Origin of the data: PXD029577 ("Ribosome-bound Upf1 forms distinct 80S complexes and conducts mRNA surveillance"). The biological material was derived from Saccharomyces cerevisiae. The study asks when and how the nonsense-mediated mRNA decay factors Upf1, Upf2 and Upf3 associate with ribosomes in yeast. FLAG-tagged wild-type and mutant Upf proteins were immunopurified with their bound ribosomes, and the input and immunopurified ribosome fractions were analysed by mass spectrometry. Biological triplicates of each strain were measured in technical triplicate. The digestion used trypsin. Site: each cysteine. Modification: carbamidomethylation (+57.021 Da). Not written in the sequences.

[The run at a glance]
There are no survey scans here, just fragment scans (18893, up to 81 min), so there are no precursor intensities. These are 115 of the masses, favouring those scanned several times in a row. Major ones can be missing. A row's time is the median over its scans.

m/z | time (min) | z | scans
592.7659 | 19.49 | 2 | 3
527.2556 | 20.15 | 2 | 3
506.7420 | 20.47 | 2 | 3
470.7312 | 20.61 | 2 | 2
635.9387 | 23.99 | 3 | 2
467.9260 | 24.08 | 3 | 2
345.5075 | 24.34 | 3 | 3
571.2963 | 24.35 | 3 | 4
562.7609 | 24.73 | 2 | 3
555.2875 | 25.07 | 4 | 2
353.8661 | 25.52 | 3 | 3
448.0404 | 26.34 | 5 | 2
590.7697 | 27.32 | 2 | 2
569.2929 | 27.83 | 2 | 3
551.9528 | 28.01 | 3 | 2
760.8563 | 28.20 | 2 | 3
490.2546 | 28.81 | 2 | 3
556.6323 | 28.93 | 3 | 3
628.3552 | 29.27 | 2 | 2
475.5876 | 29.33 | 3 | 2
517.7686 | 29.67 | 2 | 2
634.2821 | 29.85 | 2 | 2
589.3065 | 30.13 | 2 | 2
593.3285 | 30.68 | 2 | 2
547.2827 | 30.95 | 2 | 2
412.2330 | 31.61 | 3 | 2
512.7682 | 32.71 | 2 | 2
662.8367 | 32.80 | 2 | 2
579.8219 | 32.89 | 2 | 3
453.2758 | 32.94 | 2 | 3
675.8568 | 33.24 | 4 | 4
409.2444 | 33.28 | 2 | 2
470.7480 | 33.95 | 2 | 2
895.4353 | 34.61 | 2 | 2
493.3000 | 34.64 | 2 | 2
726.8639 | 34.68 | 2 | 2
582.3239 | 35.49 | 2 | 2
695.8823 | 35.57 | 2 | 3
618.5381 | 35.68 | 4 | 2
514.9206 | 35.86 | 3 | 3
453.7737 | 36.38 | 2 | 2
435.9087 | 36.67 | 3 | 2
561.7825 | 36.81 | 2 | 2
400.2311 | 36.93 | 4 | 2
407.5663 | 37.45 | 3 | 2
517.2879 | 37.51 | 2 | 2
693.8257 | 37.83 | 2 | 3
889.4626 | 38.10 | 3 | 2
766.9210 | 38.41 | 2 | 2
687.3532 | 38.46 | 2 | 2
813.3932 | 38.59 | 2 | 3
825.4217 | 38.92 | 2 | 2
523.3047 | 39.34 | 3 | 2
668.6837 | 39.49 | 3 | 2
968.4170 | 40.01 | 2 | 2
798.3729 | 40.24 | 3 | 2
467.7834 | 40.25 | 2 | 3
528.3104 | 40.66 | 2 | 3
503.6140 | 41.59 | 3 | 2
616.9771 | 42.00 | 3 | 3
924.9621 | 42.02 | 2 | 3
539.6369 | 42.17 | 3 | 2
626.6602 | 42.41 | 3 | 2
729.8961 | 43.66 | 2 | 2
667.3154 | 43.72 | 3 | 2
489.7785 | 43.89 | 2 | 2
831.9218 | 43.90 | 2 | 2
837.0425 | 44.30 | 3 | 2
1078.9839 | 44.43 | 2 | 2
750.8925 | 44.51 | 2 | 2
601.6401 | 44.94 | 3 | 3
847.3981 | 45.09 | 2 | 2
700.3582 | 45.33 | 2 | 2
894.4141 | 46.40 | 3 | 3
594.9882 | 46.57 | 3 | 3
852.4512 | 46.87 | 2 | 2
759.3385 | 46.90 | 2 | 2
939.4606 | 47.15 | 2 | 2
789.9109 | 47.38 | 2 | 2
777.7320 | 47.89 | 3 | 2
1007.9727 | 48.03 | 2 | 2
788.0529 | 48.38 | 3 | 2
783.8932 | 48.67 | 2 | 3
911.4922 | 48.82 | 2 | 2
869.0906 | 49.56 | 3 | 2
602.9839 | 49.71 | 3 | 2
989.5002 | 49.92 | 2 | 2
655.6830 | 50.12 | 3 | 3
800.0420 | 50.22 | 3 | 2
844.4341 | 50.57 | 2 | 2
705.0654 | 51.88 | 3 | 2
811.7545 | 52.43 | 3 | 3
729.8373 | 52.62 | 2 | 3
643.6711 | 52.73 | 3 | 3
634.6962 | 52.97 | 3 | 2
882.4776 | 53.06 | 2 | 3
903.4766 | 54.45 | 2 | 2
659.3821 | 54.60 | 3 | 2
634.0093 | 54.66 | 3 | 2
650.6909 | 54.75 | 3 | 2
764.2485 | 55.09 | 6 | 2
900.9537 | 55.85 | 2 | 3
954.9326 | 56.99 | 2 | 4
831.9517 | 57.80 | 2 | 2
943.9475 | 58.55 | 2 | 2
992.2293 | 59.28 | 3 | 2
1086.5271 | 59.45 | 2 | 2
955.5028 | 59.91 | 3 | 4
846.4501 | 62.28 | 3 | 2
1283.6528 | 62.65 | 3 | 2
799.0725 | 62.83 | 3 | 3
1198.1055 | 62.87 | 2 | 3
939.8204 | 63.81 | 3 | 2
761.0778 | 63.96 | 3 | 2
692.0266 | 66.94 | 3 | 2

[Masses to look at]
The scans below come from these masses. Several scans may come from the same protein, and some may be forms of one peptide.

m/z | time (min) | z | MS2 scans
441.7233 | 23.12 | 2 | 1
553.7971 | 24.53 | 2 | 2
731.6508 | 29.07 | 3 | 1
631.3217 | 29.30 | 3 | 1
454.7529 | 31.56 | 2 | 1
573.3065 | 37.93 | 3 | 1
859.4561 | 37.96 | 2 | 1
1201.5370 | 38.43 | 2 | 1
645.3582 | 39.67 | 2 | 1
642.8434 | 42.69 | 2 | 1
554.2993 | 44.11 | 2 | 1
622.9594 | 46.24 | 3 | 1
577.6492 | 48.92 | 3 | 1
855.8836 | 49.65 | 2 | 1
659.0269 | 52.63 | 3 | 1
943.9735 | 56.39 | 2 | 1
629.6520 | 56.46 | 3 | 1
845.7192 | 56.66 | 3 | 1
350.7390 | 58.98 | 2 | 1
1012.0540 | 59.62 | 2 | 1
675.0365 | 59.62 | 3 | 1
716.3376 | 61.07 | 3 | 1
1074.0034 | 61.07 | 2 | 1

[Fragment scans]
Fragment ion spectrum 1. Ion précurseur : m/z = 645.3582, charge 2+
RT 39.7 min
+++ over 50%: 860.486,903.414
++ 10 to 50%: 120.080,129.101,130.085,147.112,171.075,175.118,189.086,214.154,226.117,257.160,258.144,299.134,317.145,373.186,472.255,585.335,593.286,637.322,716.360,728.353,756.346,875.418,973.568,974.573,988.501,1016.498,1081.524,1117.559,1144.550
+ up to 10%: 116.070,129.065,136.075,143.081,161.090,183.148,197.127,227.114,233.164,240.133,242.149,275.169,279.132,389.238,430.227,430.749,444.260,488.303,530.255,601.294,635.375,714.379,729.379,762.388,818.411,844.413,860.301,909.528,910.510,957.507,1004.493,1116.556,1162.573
Candidate sequences:
- STQIPQFVLEK (confidence 99%)
From: Probable ATP-dependent RNA helicase DHR2 (DHR2, P36009)
Peak annotations: [(120.080, "F immonium"), (129.101, "y1-H2O+"), (130.085, "y1-NH3+"), (147.112, "y1+"), (161.090, "a2+"), (171.075, "b2-H2O+"), (189.086, "b2+"), (258.144, "y2-H2O+"), (299.134, "b3-H2O+"), (317.145, "b3+"), (373.186, "internal PQF"), (389.238, "y3+"), (430.227, "b4+"), (430.749, "y7++"), (472.255, "internal PQFV"), (488.303, "y4+"), (585.335, "internal PQFVL"), (635.375, "y5+"), (637.322, "b6-H2O+"), (714.379, "internal PQFVLE"), (860.486, "y7+"), (973.568, "y8+")]

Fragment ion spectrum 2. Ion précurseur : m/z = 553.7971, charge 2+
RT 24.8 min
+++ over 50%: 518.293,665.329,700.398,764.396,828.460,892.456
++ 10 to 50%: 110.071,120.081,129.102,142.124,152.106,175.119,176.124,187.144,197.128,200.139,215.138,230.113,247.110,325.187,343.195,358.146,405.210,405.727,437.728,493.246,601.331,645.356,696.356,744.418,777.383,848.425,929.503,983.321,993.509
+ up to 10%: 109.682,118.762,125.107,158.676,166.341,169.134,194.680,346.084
Candidate sequences:
- LTQVM[Oxidation]ITER (confidence 99%)
From: Protein MAK16 (MAK16, P10962)
Peak annotations: [(175.119, "y1+"), (187.144, "a2+"), (197.128, "b2-H2O+"), (215.138, "b2+"), (230.113, "internal TQ"), (247.110, "internal VM[Oxidation]"), (325.187, "b3-H2O+"), (343.195, "b3+"), (405.210, "y3+"), (437.728, "y7-H2O++"), (518.293, "y4+"), (601.331, "y5-CH4SO+"), (665.329, "y5+"), (700.398, "y6-CH4SO+"), (764.396, "y6+"), (828.460, "y7-CH4SO+"), (892.456, "y7+"), (929.503, "y8-CH4SO+"), (993.509, "y8+")]

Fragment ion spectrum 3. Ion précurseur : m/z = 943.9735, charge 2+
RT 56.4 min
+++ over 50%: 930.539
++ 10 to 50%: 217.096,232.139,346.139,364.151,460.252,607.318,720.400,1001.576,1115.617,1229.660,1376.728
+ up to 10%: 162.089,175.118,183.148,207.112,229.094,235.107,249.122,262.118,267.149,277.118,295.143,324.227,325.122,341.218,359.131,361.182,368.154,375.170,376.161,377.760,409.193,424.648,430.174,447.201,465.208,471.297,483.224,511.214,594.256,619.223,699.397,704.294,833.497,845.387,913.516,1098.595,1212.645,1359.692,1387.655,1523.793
Candidate sequences:
- FSEFFNNAPILFVEGR (confidence 99%)
From: Probable ATP-dependent RNA helicase DHR2 (DHR2, P36009)
Peak annotations: [(175.118, "y1+"), (207.112, "a2+"), (217.096, "b2-H2O+"), (229.094, "internal NN"), (232.139, "y2+"), (235.107, "b2+"), (249.122, "internal EF-CO"), (262.118, "internal FN"), (267.149, "internal FF-CO"), (277.118, "internal EF"), (295.143, "internal FF"), (324.227, "internal PIL"), (346.139, "b3-H2O+"), (361.182, "y3+"), (364.151, "b3+"), (376.161, "internal FNN"), (460.252, "y4+"), (471.297, "internal PILF"), (483.224, "a4+"), (511.214, "b4+"), (607.318, "y5+"), (720.400, "y6+"), (913.516, "y8-NH3+"), (930.539, "y8+"), (1001.576, "y9+"), (1098.595, "y10-NH3+"), (1115.617, "y10+"), (1212.645, "y11-NH3+"), (1229.660, "y11+"), (1359.692, "y12-NH3+"), (1376.728, "y12+"), (1523.793, "y13+")]

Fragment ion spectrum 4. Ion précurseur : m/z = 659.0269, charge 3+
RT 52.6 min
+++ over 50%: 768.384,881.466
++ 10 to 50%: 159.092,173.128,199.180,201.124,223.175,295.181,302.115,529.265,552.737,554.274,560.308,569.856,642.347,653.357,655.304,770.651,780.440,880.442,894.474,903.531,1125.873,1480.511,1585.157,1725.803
Candidate sequences:
- SISKPPGIWQLLSETYR (confidence 90%)
From: Uncharacterized mitochondrial carrier YPR011C (YPR011C, Q12251)
Peak annotations: [(159.092, "W immonium"), (173.128, "a2+"), (201.124, "b2+"), (653.357, "parent-NH3+++"), (655.304, "y5+"), (768.384, "y6+"), (881.466, "y7+")]

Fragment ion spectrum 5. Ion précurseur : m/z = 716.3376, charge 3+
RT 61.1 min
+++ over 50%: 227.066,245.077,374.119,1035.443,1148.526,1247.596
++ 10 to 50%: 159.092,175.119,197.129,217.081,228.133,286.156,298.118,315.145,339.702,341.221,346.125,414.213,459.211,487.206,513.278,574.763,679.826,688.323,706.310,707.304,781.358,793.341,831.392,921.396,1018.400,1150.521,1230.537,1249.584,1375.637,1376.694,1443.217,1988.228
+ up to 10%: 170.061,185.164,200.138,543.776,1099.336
Candidate sequences:
- [Acetyl]-SDEIVWQVINQSFCSHR (confidence 99%)
From: Protein MAK16 (MAK16, P10962)
Peak annotations: [(159.092, "W immonium"), (175.119, "y1+"), (200.138, "internal QV-CO"), (217.081, "a2+"), (227.066, "b2-H2O+"), (228.133, "internal QV"), (245.077, "b2+"), (286.156, "internal VW"), (315.145, "internal WQ"), (341.221, "internal QVI"), (346.125, "a3+"), (374.119, "b3+"), (414.213, "internal VWQ"), (459.211, "a4+"), (487.206, "b4+"), (513.278, "internal VWQV"), (574.763, "y9++"), (688.323, "y11++"), (706.310, "y5+"), (793.341, "y6+"), (921.396, "y7+"), (1035.443, "y8+"), (1148.526, "y9+"), (1247.596, "y10+")]

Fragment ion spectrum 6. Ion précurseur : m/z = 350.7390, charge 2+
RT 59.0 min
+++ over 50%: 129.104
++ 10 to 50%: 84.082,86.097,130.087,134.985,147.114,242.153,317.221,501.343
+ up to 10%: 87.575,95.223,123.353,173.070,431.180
Candidate sequences:
- KALVAAK (confidence 90%)
From: Protein MAK16 (MAK16, P10962) (or a close relative)
Peak annotations: [(84.082, "K-NH3 immonium"), (86.097, "L/I immonium"), (129.104, "y1-H2O+"), (130.087, "y1-NH3+"), (147.114, "y1+"), (501.343, "y5+")]

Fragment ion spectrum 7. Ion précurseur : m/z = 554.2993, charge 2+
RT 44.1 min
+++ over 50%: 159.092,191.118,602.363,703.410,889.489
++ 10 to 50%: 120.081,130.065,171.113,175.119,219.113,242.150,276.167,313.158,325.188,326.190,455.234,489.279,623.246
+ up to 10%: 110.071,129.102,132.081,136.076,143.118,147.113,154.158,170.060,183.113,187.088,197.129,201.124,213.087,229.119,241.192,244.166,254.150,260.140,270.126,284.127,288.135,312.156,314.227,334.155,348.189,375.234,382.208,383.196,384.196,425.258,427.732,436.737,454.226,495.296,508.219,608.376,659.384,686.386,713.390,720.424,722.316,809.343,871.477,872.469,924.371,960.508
Candidate sequences:
- AFWTLNVTR (confidence 99%)
From: DNA replication licensing factor MCM6 (MCM6, P53091)
Peak annotations: [(120.081, "F immonium"), (159.092, "W immonium"), (175.119, "y1+"), (183.113, "internal VT-H2O"), (191.118, "a2+"), (201.124, "internal VT"), (219.113, "b2+"), (260.140, "internal WT-CO"), (270.126, "internal WT-H2O"), (276.167, "y2+"), (288.135, "internal WT"), (334.155, "internal FW"), (375.234, "y3+"), (436.737, "y7-NH3++"), (489.279, "y4+"), (602.363, "y5+"), (686.386, "y6-NH3+"), (703.410, "y6+"), (871.477, "y7-H2O+"), (872.469, "y7-NH3+"), (889.489, "y7+")]

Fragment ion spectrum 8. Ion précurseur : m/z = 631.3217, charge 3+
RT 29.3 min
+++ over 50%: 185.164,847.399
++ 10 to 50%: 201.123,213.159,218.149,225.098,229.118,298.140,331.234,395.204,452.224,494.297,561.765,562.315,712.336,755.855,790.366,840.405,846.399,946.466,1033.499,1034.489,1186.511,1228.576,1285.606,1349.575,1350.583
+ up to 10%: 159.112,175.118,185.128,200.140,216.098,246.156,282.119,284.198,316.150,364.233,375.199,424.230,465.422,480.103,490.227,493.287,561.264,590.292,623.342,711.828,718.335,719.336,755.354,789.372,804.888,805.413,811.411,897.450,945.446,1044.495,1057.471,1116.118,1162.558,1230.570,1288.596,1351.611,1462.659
Candidate sequences:
- VIAVSHGPSGSNYEYLAK (confidence 99%)
From: Glutathione-specific gamma-glutamylcyclotransferase (GCG1, P32656)
Peak annotations: [(185.164, "a2+"), (200.140, "y2-H2O+"), (201.123, "y2-NH3+"), (213.159, "b2+"), (218.149, "y2+"), (282.119, "internal SHG"), (284.198, "b3+"), (331.234, "y3+"), (395.204, "internal AVSH"), (494.297, "y4+"), (623.342, "y5+"), (711.828, "y13++"), (755.354, "y14++"), (755.855, "y14++ M+1"), (804.888, "y15++"), (840.405, "y16++"), (1044.495, "y9+"), (1228.576, "y11+"), (1285.606, "y12+")]

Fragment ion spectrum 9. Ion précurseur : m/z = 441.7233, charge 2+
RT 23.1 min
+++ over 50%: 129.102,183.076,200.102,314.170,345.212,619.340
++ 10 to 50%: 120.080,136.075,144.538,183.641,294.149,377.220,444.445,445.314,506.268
Candidate sequences:
- AQIEFM[Oxidation]K (confidence 90%)
From: DNA replication licensing factor MCM6 (MCM6, P53091)
Peak annotations: [(120.080, "F immonium"), (129.102, "y1-H2O+"), (183.076, "b2-NH3+"), (200.102, "b2+"), (294.149, "y2+"), (377.220, "y3-CH4SO+"), (619.340, "y5-CH4SO+")]

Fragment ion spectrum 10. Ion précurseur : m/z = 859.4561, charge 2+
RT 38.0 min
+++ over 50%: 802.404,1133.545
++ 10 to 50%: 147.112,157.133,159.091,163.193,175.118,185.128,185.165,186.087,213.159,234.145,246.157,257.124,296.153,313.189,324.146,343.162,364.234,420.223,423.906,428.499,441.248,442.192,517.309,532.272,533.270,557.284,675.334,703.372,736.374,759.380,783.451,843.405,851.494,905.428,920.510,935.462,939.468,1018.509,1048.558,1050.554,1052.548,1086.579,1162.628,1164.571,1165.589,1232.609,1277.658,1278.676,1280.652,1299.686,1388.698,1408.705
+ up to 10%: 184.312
Candidate sequences:
- ALQQIDEHLLHWSK (confidence 99%)
From: Protein MAK16 (MAK16, P10962)
Peak annotations: [(147.112, "y1+"), (157.133, "a2+"), (159.091, "W immonium"), (185.128, "b2+"), (234.145, "y2+"), (313.189, "b3+"), (364.234, "internal HLL"), (420.223, "y3+"), (441.248, "b4+"), (557.284, "y4+"), (703.372, "y11++"), (783.451, "y6+"), (920.510, "y7+"), (935.462, "b8+"), (1048.558, "b9+"), (1164.571, "y9+"), (1277.658, "y10+"), (1280.652, "b11-H2O+"), (1388.698, "y11-NH3+")]

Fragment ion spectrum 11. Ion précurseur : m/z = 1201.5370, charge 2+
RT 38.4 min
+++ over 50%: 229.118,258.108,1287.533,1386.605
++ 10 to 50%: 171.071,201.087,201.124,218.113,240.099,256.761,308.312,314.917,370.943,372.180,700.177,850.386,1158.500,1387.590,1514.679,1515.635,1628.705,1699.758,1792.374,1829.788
Candidate sequences:
- VEIEYEEEHEVQNAEQEVAQ (confidence 90%)
From: Protein MAK16 (MAK16, P10962)
Peak annotations: [(201.087, "y2-NH3+"), (201.124, "a2+"), (218.113, "y2+"), (229.118, "b2+"), (240.099, "internal EQ-H2O"), (258.108, "internal EQ"), (850.386, "b14++"), (1158.500, "b9+"), (1287.533, "b10+"), (1386.605, "b11+"), (1514.679, "b12+"), (1628.705, "b13+"), (1699.758, "b14+")]

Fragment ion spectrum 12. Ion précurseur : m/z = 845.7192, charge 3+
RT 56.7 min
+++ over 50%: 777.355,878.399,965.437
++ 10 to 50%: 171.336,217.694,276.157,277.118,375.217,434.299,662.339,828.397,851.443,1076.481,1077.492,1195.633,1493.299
Candidate sequences:
- EAFEQFLEDFSVQSTDTGEVEK (confidence 90%)
From: DNA replication licensing factor MCM6 (MCM6, P53091)
Peak annotations: [(276.157, "y2+"), (277.118, "internal FE"), (375.217, "y3+"), (662.339, "y6+"), (777.355, "y7+"), (878.399, "y8+"), (965.437, "y9+"), (1076.481, "y10-NH3+"), (1077.492, "y10-NH3+ M+1")]

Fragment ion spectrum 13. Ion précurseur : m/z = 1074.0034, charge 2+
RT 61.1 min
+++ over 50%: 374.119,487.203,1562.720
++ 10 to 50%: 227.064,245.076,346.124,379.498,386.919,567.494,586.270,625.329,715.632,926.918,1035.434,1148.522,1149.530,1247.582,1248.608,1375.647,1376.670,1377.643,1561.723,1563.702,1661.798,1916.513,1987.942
Same neutral mass as scan 5, at another charge and at about the same time. Shared peaks include that scan's b2+, b3+, b4+, y8+, y9+ and y10+.
Candidate sequences:
- [Acetyl]-SDEIVWQVINQSFCSHR (confidence 99%)
From: Protein MAK16 (MAK16, P10962)
Peak annotations: [(227.064, "b2-H2O+"), (245.076, "b2+"), (346.124, "a3+"), (374.119, "b3+"), (487.203, "b4+"), (586.270, "b5+"), (1035.434, "y8+"), (1148.522, "y9+"), (1149.530, "y9+ M+1"), (1247.582, "y10+"), (1375.647, "y11+"), (1561.723, "y12+")]

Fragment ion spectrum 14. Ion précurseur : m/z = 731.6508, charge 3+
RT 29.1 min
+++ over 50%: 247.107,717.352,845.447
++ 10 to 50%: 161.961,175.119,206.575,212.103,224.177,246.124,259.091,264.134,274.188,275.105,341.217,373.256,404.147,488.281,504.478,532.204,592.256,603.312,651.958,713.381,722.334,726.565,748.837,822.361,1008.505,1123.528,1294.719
Candidate sequences:
- QYEEFGDSNDYKNDDVVR (confidence 99%)
From: Low-affinity Fe(2+) transport protein (FET4, P40988)
Peak annotations: [(175.119, "y1+"), (259.091, "internal EE"), (264.134, "a2+"), (274.188, "y2+"), (275.105, "b2-NH3+"), (373.256, "y3+"), (404.147, "b3-NH3+"), (488.281, "y4+"), (532.204, "b4-H2O+"), (603.312, "y5+"), (717.352, "y6+"), (748.837, "y13++"), (822.361, "y14++"), (845.447, "y7+"), (1008.505, "y8+"), (1123.528, "y9+")]

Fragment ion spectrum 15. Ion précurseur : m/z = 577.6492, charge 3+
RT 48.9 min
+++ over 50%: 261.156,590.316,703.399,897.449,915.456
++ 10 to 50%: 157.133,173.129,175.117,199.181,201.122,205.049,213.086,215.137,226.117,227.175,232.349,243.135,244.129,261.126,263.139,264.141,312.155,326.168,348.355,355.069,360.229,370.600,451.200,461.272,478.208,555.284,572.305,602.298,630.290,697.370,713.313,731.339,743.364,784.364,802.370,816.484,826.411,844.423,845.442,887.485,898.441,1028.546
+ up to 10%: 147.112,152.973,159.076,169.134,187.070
Candidate sequences:
- ITDHYLTALLETVNK (confidence 99%)
From: Glutathione-specific gamma-glutamylcyclotransferase (GCG1, P32656)
Peak annotations: [(147.112, "y1+"), (173.129, "internal TV-CO"), (199.181, "internal LL-CO"), (201.122, "internal TV"), (215.137, "b2+"), (227.175, "internal LL"), (243.135, "internal LE"), (244.129, "y2-NH3+"), (261.156, "y2+"), (312.155, "b3-H2O+"), (360.229, "y3+"), (461.272, "y4+"), (572.305, "y5-H2O+"), (590.316, "y5+"), (602.298, "a5+"), (630.290, "b5+"), (703.399, "y6+"), (743.364, "b6+"), (816.484, "y7+"), (826.411, "b7-H2O+"), (844.423, "b7+"), (897.449, "b8-H2O+"), (915.456, "b8+"), (1028.546, "b9+")]

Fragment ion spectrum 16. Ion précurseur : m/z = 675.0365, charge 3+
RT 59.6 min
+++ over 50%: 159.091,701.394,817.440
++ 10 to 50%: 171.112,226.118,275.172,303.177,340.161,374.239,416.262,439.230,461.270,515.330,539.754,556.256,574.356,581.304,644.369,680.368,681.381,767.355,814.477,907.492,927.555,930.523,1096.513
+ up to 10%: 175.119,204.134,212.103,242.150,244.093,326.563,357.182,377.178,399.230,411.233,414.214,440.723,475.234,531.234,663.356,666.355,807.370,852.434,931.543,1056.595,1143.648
Candidate sequences:
- VAAPQNVLNWIDQISVAGK (confidence 99%)
From: Uncharacterized protein YPL245W (YPL245W, Q12179)
Peak annotations: [(159.091, "W immonium"), (171.112, "b2+"), (204.134, "y2+"), (242.150, "b3+"), (275.172, "y3+"), (340.161, "internal PQN"), (374.239, "y4+"), (414.214, "internal LNW"), (439.230, "internal PQNV"), (461.270, "y5+"), (574.356, "y6+"), (581.304, "b6+"), (666.355, "internal PQNVLN"), (680.368, "b7+"), (817.440, "y8+"), (907.492, "b9+"), (930.523, "y9+")]

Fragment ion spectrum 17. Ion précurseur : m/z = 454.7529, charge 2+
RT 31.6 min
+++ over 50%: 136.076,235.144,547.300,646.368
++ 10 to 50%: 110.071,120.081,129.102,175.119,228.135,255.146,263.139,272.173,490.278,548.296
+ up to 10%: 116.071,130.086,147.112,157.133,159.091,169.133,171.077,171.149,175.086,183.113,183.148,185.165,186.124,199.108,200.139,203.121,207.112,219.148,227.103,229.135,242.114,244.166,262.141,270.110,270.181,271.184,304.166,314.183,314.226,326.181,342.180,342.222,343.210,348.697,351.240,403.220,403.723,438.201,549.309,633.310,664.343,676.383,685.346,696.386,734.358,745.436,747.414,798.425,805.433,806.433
Candidate sequences:
- YVVGFAPR (confidence 99%)
From: DNA replication licensing factor MCM6 (MCM6, P53091)
Peak annotations: [(120.081, "F immonium"), (136.076, "Y immonium"), (175.119, "y1+"), (235.144, "a2+"), (255.146, "y2-NH3+"), (263.139, "b2+"), (272.173, "y2+"), (304.166, "internal VGF"), (326.181, "y3-NH3+"), (343.210, "y3+"), (490.278, "y4+"), (547.300, "y5+"), (646.368, "y6+"), (745.436, "y7+")]

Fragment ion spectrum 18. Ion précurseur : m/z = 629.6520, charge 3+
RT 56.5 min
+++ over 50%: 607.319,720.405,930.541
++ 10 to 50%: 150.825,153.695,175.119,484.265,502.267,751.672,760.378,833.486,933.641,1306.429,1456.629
Same neutral mass as scan 3, in a different charge state and at about the same time. Recurring here: that scan's y1+, y5+, y6+ and y8+.
Candidate sequences:
- FSEFFNNAPILFVEGR (confidence 90%)
From: Probable ATP-dependent RNA helicase DHR2 (DHR2, P36009)
Peak annotations: [(175.119, "y1+"), (607.319, "y5+"), (720.405, "y6+"), (833.486, "y7+"), (930.541, "y8+")]

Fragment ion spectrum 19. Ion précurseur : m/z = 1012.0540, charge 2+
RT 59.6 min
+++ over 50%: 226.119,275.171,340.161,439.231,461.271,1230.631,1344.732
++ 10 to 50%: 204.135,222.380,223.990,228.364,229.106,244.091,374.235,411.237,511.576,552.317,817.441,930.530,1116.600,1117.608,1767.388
The same neutral mass as scan 16, at another charge and at about the same time. Recurring here: scan 16's y2+, y3+, y4+, y5+, y8+ and y9+.
Candidate sequences:
- VAAPQNVLNWIDQISVAGK (confidence 90%)
From: Uncharacterized protein YPL245W (YPL245W, Q12179)
Peak annotations: [(204.135, "y2+"), (275.171, "y3+"), (340.161, "internal PQN"), (374.235, "y4+"), (439.231, "internal PQNV"), (461.271, "y5+"), (552.317, "internal PQNVL"), (817.441, "y8+"), (930.530, "y9+"), (1116.600, "y10+"), (1117.608, "y10+ M+1"), (1230.631, "y11+")]

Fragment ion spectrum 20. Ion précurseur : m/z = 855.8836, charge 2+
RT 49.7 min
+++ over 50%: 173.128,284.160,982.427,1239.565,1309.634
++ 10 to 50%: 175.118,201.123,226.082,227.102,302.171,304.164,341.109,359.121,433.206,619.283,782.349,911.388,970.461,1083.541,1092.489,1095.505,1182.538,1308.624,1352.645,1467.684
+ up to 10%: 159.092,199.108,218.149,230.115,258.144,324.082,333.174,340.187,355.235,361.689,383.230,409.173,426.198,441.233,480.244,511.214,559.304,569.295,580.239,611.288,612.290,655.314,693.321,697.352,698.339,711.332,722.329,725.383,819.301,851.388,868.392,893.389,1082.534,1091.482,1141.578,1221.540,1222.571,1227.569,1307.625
Candidate sequences:
- ENDLGSLAEYWEER (confidence 99%)
From: DNA replication licensing factor MCM6 (MCM6, P53091)
Peak annotations: [(159.092, "W immonium"), (173.128, "internal SL-CO"), (175.118, "y1+"), (201.123, "internal SL"), (226.082, "b2-H2O+"), (258.144, "internal LGS"), (304.164, "y2+"), (341.109, "b3-H2O+"), (359.121, "b3+"), (433.206, "y3+"), (511.214, "b5-H2O+"), (611.288, "y10-H2O++"), (619.283, "y4+"), (711.332, "b7-H2O+"), (782.349, "y5+"), (893.389, "y6-H2O+"), (911.388, "y6+"), (982.427, "y7+"), (1092.489, "b10+"), (1095.505, "y8+"), (1182.538, "y9+"), (1221.540, "y10-H2O+"), (1239.565, "y10+"), (1352.645, "y11+"), (1467.684, "y12+")]

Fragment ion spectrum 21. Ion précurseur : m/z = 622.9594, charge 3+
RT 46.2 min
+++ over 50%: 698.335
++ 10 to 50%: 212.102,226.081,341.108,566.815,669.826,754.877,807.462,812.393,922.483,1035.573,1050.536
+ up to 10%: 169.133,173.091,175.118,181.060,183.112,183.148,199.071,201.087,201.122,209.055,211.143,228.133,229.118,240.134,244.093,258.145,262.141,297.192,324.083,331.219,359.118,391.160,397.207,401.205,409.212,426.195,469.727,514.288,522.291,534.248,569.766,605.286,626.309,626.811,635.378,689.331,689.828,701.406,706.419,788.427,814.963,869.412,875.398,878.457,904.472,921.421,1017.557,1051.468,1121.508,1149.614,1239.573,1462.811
Candidate sequences:
- ENDLGSLAEYWEERR (confidence 99%)
From: DNA replication licensing factor MCM6 (MCM6, P53091)
Peak annotations: [(173.091, "internal AE-CO"), (175.118, "y1+"), (183.112, "internal SL-H2O"), (201.087, "internal AE"), (201.122, "internal SL"), (226.081, "b2-H2O+"), (229.118, "internal DL"), (240.134, "internal LGS-H2O"), (244.093, "b2+"), (258.145, "internal LGS"), (331.219, "y2+"), (341.108, "b3-H2O+"), (359.118, "b3+"), (401.205, "internal SLAE"), (469.727, "y6++"), (534.248, "y7++"), (569.766, "y8++"), (626.309, "y9++"), (626.811, "y9++ M+1"), (669.826, "y10++"), (689.331, "y11-H2O++"), (689.828, "y11-NH3++"), (698.335, "y11++"), (754.877, "y12++"), (812.393, "y13++"), (869.412, "y14++"), (921.421, "y6-NH3+"), (1121.508, "y8-NH3+")]
Looks chimeric with: GGPLDTAILFDK/2 at m/z 623.84, with b3+ 212.102, y2+ 262.141, y4+ 522.291, y5+ 635.378, y7+ 807.462, y8+ 922.483, y9+ 1035.573

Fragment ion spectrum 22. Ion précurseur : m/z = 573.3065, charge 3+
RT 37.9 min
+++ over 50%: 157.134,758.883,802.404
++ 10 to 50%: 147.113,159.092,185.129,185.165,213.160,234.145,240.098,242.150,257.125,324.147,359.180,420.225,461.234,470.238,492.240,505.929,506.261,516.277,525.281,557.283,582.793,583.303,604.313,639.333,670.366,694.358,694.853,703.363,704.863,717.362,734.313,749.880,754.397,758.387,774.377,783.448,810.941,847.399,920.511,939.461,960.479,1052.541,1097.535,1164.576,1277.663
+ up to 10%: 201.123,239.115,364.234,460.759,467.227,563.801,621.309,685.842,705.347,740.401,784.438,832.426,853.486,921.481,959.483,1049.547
Same neutral mass as scan 10, at another charge and at about the same time. Recurring here: scan 10's y2+, y3+, y4+, y6+, y7+, y9+, y10+ and y11++.
Candidate sequences:
- ALQQIDEHLLHWSK (confidence 99%)
From: Protein MAK16 (MAK16, P10962)
Peak annotations: [(147.113, "y1+"), (157.134, "a2+"), (159.092, "W immonium"), (185.129, "b2+"), (234.145, "y2+"), (242.150, "internal LQ"), (257.125, "internal QQ"), (324.147, "internal HW"), (364.234, "internal HLL"), (420.225, "y3+"), (460.759, "y7++"), (516.277, "y8-H2O++"), (525.281, "y8++"), (557.283, "y4+"), (582.793, "y9++"), (639.333, "y10++"), (670.366, "y5+"), (694.358, "y11-H2O++"), (694.853, "y11-NH3++"), (703.363, "y11++"), (758.387, "y12-H2O++"), (758.883, "y12-NH3++"), (783.448, "y6+"), (920.511, "y7+"), (1049.547, "y8+"), (1164.576, "y9+"), (1277.663, "y10+")]

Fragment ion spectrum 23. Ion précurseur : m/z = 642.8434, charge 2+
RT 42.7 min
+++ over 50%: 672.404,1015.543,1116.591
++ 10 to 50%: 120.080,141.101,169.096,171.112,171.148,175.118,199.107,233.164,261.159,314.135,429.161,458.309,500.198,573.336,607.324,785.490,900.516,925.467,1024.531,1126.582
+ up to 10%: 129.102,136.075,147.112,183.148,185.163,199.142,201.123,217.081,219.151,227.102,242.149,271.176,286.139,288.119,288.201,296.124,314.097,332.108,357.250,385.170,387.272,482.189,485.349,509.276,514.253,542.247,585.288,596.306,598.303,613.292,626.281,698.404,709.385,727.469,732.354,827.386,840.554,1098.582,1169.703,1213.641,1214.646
Candidate sequences:
- APTDDIVDAVIR (confidence 99%)
From: Probable ATP-dependent RNA helicase DHR2 (DHR2, P36009)
Peak annotations: [(141.101, "a2+"), (169.096, "b2+"), (171.112, "internal AV"), (175.118, "y1+"), (199.107, "internal PT"), (217.081, "internal TD"), (242.149, "a3+"), (271.176, "y2-NH3+"), (286.139, "internal VDA"), (288.201, "y2+"), (296.124, "internal PTD-H2O"), (314.097, "internal TDD-H2O"), (314.135, "internal PTD"), (332.108, "internal TDD"), (385.170, "b4+"), (387.272, "y3+"), (429.161, "internal PTDD"), (458.309, "y4+"), (482.189, "b5-H2O+"), (500.198, "b5+"), (542.247, "internal PTDDI"), (573.336, "y5+"), (607.324, "y11++"), (672.404, "y6+"), (785.490, "y7+"), (827.386, "b8+"), (900.516, "y8+"), (1015.543, "y9+"), (1098.582, "y10-H2O+"), (1116.591, "y10+"), (1213.641, "y11+"), (1214.646, "y11+ M+1")]

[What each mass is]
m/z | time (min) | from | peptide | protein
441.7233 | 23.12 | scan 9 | AQIEFM[Oxidation]K | MCM6
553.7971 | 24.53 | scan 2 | LTQVM[Oxidation]ITER | MAK16
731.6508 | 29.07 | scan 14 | QYEEFGDSNDYKNDDVVR | FET4
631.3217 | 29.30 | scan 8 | VIAVSHGPSGSNYEYLAK | GCG1
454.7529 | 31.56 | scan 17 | YVVGFAPR | MCM6
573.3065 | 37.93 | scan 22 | ALQQIDEHLLHWSK | MAK16
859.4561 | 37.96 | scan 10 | ALQQIDEHLLHWSK | MAK16
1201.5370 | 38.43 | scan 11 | VEIEYEEEHEVQNAEQEVAQ | MAK16
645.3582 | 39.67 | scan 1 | STQIPQFVLEK | DHR2
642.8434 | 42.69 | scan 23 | APTDDIVDAVIR | DHR2
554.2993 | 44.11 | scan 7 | AFWTLNVTR | MCM6
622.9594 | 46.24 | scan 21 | ENDLGSLAEYWEERR | MCM6
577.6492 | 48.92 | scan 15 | ITDHYLTALLETVNK | GCG1
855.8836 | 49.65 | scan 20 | ENDLGSLAEYWEER | MCM6
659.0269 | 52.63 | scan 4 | SISKPPGIWQLLSETYR | YPR011C
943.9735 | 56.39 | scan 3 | FSEFFNNAPILFVEGR | DHR2
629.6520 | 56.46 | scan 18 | FSEFFNNAPILFVEGR | DHR2
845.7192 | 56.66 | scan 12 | EAFEQFLEDFSVQSTDTGEVEK | MCM6
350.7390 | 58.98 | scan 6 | KALVAAK | MAK16 (or a close relative)
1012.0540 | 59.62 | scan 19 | VAAPQNVLNWIDQISVAGK | YPL245W
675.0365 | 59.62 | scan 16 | VAAPQNVLNWIDQISVAGK | YPL245W
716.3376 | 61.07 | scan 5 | [Acetyl]-SDEIVWQVINQSFCSHR | MAK16
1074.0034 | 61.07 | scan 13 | [Acetyl]-SDEIVWQVINQSFCSHR | MAK16

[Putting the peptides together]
- Scans 1, 3, 18 and 23: 3 peptides of Probable ATP-dependent RNA helicase DHR2 (DHR2, P36009). These scans cover residues 111-121, 244-259 and 270-281 of its 735 residues.
- Scans 2, 5, 6, 10, 11, 13 and 22: 5 peptides of Protein MAK16 (MAK16, P10962). These scans cover residues 2-18, 89-102, 115-123, 151-157 and 287-306 of its 306 residues. 1 of the peptides could also come from a close relative.
- Scans 7, 9, 12, 17, 20 and 21: 6 peptides of DNA replication licensing factor MCM6 (MCM6, P53091). These scans cover residues 113-134, 138-144, 342-350, 587-594 and 945-959 of its 1017 residues.
- Scans 8 and 15: 2 peptides of Glutathione-specific gamma-glutamylcyclotransferase (GCG1, P32656). These scans cover residues 182-199 and 216-230 of its 232 residues.